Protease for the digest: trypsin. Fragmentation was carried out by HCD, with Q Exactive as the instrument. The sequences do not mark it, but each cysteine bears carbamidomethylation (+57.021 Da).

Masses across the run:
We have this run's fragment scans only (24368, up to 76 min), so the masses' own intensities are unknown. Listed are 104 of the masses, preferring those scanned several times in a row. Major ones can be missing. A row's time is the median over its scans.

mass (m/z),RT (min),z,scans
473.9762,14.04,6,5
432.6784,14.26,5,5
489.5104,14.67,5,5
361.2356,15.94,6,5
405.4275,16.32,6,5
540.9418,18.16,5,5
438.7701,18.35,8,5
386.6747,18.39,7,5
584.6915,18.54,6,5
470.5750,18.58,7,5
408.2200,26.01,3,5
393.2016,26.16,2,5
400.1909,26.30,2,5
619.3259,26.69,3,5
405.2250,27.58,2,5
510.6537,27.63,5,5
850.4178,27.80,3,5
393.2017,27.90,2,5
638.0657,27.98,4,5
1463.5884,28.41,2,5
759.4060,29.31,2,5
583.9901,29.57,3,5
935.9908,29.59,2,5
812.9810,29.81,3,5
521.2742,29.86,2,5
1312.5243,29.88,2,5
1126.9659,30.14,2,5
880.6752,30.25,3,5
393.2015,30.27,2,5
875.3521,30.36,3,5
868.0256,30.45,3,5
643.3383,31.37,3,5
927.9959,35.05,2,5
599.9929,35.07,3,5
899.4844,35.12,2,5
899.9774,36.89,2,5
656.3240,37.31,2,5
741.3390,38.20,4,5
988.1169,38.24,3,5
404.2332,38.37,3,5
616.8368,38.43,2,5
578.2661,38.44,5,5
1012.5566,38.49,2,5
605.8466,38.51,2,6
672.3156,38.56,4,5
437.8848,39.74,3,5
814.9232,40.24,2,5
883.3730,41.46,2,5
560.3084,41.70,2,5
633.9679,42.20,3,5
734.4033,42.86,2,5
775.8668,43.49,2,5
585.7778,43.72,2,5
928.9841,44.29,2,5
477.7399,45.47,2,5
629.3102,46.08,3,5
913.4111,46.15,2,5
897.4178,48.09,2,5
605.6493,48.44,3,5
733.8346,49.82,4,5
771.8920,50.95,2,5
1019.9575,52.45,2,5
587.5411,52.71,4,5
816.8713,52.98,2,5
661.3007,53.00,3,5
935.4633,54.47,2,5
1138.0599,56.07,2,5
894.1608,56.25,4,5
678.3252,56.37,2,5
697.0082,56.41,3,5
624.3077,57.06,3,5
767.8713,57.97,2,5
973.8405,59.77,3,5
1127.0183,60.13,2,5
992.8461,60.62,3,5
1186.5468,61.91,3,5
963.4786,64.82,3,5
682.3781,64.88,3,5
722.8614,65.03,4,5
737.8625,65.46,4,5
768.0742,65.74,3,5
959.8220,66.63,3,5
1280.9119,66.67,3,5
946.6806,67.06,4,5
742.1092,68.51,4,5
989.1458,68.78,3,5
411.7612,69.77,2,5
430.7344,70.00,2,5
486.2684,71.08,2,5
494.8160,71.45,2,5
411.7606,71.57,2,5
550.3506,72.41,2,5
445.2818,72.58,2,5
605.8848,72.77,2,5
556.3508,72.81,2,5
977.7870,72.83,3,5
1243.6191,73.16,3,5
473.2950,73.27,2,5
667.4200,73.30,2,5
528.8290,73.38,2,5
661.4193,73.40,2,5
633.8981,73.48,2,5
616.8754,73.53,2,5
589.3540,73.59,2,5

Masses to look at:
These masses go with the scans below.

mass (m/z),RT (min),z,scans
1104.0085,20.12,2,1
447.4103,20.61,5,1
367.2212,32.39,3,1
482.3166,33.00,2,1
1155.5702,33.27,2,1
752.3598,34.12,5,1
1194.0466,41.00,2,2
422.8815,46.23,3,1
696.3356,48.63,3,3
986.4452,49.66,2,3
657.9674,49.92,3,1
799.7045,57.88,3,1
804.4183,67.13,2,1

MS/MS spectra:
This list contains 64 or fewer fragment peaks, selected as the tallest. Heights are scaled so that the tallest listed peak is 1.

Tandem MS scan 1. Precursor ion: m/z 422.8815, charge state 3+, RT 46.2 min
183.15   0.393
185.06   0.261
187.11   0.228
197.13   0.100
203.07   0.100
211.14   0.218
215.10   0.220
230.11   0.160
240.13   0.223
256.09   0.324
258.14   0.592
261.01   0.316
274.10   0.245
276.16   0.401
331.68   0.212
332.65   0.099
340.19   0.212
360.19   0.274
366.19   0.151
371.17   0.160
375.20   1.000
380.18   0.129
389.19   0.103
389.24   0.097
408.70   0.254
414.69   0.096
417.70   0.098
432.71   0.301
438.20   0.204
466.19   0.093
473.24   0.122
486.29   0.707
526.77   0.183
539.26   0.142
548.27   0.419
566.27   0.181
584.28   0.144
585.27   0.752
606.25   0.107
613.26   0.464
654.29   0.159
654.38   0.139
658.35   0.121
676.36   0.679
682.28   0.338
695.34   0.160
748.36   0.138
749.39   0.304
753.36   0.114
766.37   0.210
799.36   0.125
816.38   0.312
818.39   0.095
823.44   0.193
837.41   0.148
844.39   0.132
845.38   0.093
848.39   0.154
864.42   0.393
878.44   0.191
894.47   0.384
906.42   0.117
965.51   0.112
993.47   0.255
Explained peaks: -
Hits: no peptide assigned

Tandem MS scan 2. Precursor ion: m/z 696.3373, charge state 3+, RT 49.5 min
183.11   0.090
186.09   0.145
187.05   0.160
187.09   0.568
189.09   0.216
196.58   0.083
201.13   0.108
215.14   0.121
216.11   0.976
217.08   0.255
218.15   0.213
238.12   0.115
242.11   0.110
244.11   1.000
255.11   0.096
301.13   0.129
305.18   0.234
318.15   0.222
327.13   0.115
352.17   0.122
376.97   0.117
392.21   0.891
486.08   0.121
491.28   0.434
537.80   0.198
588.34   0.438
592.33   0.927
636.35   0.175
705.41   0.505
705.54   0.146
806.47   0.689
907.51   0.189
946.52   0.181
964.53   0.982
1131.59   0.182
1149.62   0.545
Explained peaks: y2 (218.15) | y3 (305.18) | y4 (392.21) | y5 (491.28) | y6 (592.33) | y7 (705.41) | y8 (806.47) | y9 (907.51) | y10 (964.53) | y12 (1149.62) | b2 (327.13) | y2-17 (201.13) | y10-18 (946.52) | y11-18^2 (537.80) | y12-18 (1131.59) | int. GQ (186.09) | int. TL (215.14) | int. WG-28 (216.11) | int. WG (244.11)
Hits: {"YYFDYWGQGTTLTVSSAK": 0.45, "YYFDYWGQGTTITVSSAK": 0.45}
The sequence fits with Ile and with Leu.

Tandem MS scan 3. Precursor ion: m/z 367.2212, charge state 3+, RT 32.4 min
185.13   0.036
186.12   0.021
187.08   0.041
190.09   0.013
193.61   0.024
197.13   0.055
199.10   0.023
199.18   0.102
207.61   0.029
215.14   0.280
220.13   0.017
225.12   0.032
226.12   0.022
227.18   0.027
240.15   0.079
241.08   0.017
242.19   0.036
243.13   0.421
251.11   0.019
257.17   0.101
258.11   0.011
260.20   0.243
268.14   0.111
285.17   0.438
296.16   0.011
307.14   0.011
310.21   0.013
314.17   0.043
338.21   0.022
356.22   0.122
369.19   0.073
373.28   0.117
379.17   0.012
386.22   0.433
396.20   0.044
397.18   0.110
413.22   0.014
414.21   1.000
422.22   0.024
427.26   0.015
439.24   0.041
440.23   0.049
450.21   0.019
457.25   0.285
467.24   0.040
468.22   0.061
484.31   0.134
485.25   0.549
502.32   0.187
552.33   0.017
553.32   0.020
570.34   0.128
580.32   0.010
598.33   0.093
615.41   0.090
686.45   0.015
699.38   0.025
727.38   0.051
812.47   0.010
Explained peaks: y2 (260.20) | y3 (373.28) | y4 (502.32) | y5 (615.41) | y6 (686.45) | b2 (285.17) | b3 (414.21) | b3^2 (207.61) | b4 (485.25) | b5 (598.33) | b6 (727.38) | y2-18 (242.19) | y4-18 (484.31) | b2-17 (268.14) | b3-18 (396.20) | b3-17 (397.18) | b3-17^2 (199.10) | b4-18 (467.24) | b4-17 (468.22) | b5-18 (580.32) | a2 (257.17) | a3 (386.22) | a4 (457.25) | a5 (570.34) | a6 (699.38) | int. AL (185.13) | int. LI-28 (199.18) | int. LE-28 (215.14) | int. LE-18 (225.12) | int. LI (227.18) | int. LE (243.13) | int. QE (258.11) | int. EAL-18 (296.16) | int. EAL (314.17) | int. LEL-18 (338.21) | int. LEL (356.22) | int. ALEL (427.26)
Hits: {"RQEALELIK": 0.99}

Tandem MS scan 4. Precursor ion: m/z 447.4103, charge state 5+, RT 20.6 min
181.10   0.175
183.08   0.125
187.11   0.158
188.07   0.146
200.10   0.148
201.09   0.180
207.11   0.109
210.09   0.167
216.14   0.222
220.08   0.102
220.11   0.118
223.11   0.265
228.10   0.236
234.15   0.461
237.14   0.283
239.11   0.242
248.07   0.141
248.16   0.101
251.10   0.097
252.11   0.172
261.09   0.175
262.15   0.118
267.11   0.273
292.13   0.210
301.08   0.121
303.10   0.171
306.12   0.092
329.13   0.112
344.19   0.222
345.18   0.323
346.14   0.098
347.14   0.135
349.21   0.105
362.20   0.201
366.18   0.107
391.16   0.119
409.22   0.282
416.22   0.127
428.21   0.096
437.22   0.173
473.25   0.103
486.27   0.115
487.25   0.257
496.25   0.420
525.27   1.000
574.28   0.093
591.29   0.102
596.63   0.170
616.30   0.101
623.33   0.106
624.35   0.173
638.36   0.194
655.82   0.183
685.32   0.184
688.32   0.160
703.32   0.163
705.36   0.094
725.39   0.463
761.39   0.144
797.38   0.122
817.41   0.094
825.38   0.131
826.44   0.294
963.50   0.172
Explained peaks: y2 (248.16) | y3 (349.21) | y4 (486.27) | y5 (623.33) | y11^2 (655.82) | y12^2 (705.36) | b2 (228.10) | b3 (391.16) | b2-18 (210.09) | a2 (200.10)
Hits: {"[+26.0157]-NSYSCSVVHEGLHNHHTTK": 0.35, "none of these": 0.65}

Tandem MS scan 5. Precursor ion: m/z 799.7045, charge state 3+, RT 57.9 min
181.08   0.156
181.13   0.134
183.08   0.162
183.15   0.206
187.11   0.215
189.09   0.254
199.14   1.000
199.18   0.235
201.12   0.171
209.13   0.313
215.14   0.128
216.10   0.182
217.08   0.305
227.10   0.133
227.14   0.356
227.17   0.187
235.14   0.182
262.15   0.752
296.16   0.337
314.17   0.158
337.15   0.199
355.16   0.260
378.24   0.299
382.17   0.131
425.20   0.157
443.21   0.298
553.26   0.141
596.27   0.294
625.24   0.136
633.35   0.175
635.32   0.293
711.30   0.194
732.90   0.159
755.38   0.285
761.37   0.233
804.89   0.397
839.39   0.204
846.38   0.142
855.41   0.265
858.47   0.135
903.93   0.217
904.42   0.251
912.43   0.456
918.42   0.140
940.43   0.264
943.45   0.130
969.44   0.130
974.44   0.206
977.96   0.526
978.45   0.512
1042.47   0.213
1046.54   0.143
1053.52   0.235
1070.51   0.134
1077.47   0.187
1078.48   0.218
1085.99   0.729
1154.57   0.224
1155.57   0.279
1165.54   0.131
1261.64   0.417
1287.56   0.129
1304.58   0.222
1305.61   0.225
Explained peaks: y2 (262.15) | y5 (635.32) | y13^2 (761.37) | y14^2 (804.89) | y15^2 (855.41) | y16^2 (912.43) | y17^2 (977.96) | y18^2 (1042.47) | y19^2 (1085.99) | b2 (227.14) | b3 (314.17) | b4 (443.21) | y11-17 (1304.58) | y17-17^2 (969.44) | y19-17^2 (1077.47) | b2-18 (209.13) | b3-18 (296.16) | b4-18 (425.20) | a2 (199.14) | int. TS (189.09) | int. TV (201.12) | int. NT (216.10) | int. SE (217.08)
Hits: {"[+26.0157]-LSSEMNTSTVNSAREELMESR": 0.35, "none of these": 0.65}

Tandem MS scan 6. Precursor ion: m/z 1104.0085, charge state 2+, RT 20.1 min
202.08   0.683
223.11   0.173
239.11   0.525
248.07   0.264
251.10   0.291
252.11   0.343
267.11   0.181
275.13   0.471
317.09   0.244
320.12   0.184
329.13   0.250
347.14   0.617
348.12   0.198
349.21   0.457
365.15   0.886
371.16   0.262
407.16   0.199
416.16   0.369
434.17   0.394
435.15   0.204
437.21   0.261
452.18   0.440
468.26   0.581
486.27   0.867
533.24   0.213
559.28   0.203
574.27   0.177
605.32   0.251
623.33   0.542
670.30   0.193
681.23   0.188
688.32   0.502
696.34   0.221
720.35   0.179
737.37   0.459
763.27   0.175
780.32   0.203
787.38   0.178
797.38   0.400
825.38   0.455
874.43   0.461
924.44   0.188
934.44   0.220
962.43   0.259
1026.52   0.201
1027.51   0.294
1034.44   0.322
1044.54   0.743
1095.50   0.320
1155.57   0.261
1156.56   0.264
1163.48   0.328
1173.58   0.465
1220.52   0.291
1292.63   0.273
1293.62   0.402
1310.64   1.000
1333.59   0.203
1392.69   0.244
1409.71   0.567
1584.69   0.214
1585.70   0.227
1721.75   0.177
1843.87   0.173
Explained peaks: y3 (349.21) | y4 (486.27) | y5 (623.33) | y6 (737.37) | y7 (874.43) | y9 (1044.54) | y10 (1173.58) | y11 (1310.64) | y12 (1409.71) | b2 (202.08) | b3 (365.15) | b4 (452.18) | b9 (1034.44) | b10 (1163.48) | b12 (1333.59) | b14 (1584.69) | b15 (1721.75) | y4-18 (468.26) | y5-18 (605.32) | y6-17 (720.35) | y9-18 (1026.52) | y9-17 (1027.51) | y10-18 (1155.57) | y11-18 (1292.63) | y11-17 (1293.62) | y12-17 (1392.69) | b3-18 (347.14) | b4-18 (434.17) | b4-17 (435.15) | b6-18 (681.23) | prec-17^2 (1095.50) | int. SY-28 (223.11) | int. HT (239.11) | int. SC (248.07) | int. SY (251.10) | int. HN (252.11) | int. HE (267.11) | int. HH (275.13) | int. HEGL (437.21) | y10-18 isotope (1156.56) | b14 isotope (1585.70)
Hits: {"NSYSCSVVHEGLHNHHTTK": 0.99}

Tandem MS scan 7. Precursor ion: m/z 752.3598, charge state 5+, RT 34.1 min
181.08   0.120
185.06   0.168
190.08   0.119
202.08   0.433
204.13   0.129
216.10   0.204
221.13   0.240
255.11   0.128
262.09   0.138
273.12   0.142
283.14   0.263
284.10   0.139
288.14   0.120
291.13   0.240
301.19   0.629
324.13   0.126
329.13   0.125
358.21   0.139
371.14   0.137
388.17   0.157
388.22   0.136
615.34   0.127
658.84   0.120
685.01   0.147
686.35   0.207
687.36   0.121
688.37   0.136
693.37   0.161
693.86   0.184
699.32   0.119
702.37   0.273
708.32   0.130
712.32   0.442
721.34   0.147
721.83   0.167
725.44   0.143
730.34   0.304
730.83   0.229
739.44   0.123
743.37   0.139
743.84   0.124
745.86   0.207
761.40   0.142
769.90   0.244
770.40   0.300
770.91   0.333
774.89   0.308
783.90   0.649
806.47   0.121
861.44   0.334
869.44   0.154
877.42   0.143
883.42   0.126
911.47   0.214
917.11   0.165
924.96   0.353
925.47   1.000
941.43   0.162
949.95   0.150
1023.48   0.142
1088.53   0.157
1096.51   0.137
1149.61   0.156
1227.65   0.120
Explained peaks: -
Hits: unidentified

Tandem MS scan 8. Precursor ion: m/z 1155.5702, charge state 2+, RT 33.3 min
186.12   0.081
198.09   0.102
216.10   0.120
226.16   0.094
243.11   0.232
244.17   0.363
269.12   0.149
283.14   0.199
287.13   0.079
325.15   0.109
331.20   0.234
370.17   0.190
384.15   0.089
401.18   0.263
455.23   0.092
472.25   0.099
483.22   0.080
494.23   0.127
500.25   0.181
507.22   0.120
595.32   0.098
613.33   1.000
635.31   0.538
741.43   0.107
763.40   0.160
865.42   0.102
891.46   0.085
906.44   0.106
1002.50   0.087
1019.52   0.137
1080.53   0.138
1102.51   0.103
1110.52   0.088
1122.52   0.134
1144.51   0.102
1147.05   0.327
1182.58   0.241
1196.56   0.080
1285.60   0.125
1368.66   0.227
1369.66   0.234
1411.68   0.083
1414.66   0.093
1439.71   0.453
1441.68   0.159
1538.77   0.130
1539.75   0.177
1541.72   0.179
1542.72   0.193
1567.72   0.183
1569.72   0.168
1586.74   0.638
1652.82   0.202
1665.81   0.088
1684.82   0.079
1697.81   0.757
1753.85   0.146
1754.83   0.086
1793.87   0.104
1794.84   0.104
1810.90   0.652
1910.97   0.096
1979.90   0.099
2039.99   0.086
Explained peaks: y2 (244.17) | y3 (331.20) | y6 (613.33) | y7 (741.43) | b3 (287.13) | b13 (1441.68) | b14 (1569.72) | b15 (1697.81) | y2-18 (226.16) | y6-18 (595.32) | b3-18 (269.12) | b4-18 (384.15) | b5-18 (483.22) | a14 (1541.72) | prec-17^2 (1147.05) | int. PGQ (283.14) | int. PGQS (370.17) | a14 isotope (1542.72)
Hits: {"ASQDVSTTVAW[+3.9949]YQQKPGQSPK": 0.35, "none of these": 0.65}

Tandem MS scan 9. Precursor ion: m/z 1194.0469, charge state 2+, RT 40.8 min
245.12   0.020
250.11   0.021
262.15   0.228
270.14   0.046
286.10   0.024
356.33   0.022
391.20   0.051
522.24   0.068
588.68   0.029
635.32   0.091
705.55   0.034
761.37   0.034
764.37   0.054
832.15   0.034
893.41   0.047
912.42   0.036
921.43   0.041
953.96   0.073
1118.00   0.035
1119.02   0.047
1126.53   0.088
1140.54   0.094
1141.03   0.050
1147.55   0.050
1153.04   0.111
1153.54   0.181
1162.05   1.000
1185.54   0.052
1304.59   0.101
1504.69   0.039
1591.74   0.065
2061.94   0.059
Explained peaks: y2 (262.15) | y3 (391.20) | y4 (522.24) | y5 (635.32) | y6 (764.37) | y7 (893.41) | y13^2 (761.37) | y16^2 (912.42) | y2-17 (245.12) | y11-17 (1304.59) | y13-17 (1504.69) | y14-17 (1591.74) | b3-18 (270.14) | b19-64 (2061.94) | prec-64^2 (1162.05) | prec-17^2 (1185.54)
Hits: {"LSSEM[+15.9949]NTSTVNSAREELMESR": 0.90}

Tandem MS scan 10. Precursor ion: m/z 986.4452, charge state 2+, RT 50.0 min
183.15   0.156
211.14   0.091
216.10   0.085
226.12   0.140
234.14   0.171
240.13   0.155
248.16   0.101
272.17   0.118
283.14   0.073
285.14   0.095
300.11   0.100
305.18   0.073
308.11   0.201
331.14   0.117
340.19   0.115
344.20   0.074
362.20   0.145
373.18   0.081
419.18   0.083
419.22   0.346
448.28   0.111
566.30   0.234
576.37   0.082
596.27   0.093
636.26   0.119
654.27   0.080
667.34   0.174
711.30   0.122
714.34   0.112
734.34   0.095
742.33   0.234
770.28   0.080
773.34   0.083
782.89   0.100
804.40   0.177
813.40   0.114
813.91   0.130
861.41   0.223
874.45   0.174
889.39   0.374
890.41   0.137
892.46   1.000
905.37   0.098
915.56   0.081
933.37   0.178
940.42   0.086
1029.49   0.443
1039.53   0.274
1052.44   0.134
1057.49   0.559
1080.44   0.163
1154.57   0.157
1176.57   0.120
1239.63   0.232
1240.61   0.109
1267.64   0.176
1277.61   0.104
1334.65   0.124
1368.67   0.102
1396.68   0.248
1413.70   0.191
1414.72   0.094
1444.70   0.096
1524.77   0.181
Explained peaks: y2 (248.16) | y3 (305.18) | y4 (362.20) | y5 (419.22) | y6 (566.30) | y7 (667.34) | y9 (892.46) | y10 (1039.53) | y11 (1176.57) | y12 (1277.61) | y13 (1334.65) | b7 (933.37) | b8 (1080.44) | y4-18 (344.20) | y9-18 (874.45) | y14-18 (1444.70) | a7 (905.37) | a8 (1052.44) | int. GGT (216.10)
Hits: {"YCWQGTHFPQTFGGGTK": 0.99}

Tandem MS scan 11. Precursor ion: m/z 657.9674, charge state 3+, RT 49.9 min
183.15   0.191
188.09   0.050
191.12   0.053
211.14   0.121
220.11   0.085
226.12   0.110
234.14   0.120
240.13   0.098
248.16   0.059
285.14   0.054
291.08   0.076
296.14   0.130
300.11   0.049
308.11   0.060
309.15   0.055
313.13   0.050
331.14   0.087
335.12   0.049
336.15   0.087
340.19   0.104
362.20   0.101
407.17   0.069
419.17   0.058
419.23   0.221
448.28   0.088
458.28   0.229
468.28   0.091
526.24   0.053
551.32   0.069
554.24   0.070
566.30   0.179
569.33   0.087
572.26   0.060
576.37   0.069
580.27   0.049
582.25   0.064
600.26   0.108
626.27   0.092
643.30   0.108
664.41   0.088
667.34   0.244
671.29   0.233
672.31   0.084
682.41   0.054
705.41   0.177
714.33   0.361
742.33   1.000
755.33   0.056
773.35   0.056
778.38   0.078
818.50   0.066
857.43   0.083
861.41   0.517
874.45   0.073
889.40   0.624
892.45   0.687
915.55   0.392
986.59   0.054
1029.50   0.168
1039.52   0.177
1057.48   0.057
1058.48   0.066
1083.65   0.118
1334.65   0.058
The same neutral mass as scan 10, at another charge and at about the same time. Recurring here: that scan's y2, y4, y5, y6, y7, y9, y10 and y13.
Explained peaks: y2 (248.16) | y4 (362.20) | y5 (419.23) | y6 (566.30) | y7 (667.34) | y9 (892.45) | y10 (1039.52) | y13 (1334.65) | y8-17 (778.38) | y9-18 (874.45) | int. GTH (296.14)
Hits: {"YCWQGTHFPQTFGGGTK": 0.99}

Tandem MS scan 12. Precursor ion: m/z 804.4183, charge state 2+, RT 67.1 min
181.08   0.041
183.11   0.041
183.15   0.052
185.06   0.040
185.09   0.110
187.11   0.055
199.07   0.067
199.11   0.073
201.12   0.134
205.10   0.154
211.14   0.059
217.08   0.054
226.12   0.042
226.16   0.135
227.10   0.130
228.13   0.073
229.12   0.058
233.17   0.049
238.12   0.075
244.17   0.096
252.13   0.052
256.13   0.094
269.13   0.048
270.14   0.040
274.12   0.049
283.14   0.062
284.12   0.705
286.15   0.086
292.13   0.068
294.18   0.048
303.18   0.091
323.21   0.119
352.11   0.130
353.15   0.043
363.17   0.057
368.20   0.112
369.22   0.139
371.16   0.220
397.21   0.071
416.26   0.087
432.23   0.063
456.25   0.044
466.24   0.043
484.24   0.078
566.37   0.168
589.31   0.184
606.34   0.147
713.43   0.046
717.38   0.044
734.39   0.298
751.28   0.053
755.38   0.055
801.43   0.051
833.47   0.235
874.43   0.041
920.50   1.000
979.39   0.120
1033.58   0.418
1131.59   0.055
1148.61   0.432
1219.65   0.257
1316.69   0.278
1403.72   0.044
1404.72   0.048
Explained peaks: y2 (303.18) | y3 (416.26) | y4 (606.34) | y5 (734.39) | y6 (833.47) | y7 (920.50) | y8 (1033.58) | y9 (1148.61) | y10 (1219.65) | y11 (1316.69) | y12 (1403.72) | b2 (205.10) | b3 (292.13) | b9 (874.43) | y2-17 (286.15) | y4-17 (589.31) | y5-17 (717.38) | y9-17 (1131.59) | b3-18 (274.12) | int. IS-18 (183.11) | int. SP (185.09) | int. SV (187.11) | int. IS (201.12) | int. VQ (228.13) | int. DI (229.12) | int. SPA-18 (238.12) | int. SPA (256.13) | int. PAD (284.12) | int. SPAD (371.16) | int. PADI (397.21) | int. QW[+3.9949]L (432.23) | int. PADIS (484.24) | y12 isotope (1404.72)
Hits: {"GFSPADISVQW[+3.9949]LQR": 0.90}

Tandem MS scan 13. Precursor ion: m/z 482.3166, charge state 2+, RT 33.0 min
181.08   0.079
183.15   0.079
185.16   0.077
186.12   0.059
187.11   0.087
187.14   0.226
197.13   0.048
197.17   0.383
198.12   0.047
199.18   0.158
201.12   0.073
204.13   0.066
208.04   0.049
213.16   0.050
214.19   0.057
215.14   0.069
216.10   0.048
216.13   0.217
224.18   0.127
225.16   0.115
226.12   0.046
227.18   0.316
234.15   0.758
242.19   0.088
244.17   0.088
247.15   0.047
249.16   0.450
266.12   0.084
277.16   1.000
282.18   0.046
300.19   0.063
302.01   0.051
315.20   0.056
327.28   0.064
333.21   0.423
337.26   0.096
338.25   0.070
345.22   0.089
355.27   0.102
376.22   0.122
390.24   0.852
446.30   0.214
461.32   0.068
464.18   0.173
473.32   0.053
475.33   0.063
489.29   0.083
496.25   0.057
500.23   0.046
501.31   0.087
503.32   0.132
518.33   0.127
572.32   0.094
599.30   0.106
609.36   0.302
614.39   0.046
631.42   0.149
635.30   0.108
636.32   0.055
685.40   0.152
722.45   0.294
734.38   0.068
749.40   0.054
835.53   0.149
Explained peaks: y2 (234.15) | y3 (333.21) | b2 (227.18) | b4 (503.32) | b5 (631.42) | y2-18 (216.13) | y3-18 (315.20) | b5-17 (614.39) | a2 (199.18) | int. LIY (390.24) | int. LIYK (518.33)
Hits: {"LLIYKVSK": 0.90}

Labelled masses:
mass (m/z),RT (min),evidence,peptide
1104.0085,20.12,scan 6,NSYSCSVVHEGLHNHHTTK
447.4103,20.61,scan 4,[+26.0157]-NSYSCSVVHEGLHNHHTTK (only a guess)
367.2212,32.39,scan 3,RQEALELIK
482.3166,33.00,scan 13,LLIYKVSK
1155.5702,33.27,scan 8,ASQDVSTTVAW[+3.9949]YQQKPGQSPK (only a guess)
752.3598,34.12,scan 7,unlabelled
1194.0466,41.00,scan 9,LSSEM[+15.9949]NTSTVNSAREELMESR
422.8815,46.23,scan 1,unlabelled
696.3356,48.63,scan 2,YYFDYWGQGTTLTVSSAK (I or L uncertain)
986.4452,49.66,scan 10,YCWQGTHFPQTFGGGTK
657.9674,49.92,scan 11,YCWQGTHFPQTFGGGTK
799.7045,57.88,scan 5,[+26.0157]-LSSEMNTSTVNSAREELMESR (only a guess)
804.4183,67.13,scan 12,GFSPADISVQW[+3.9949]LQR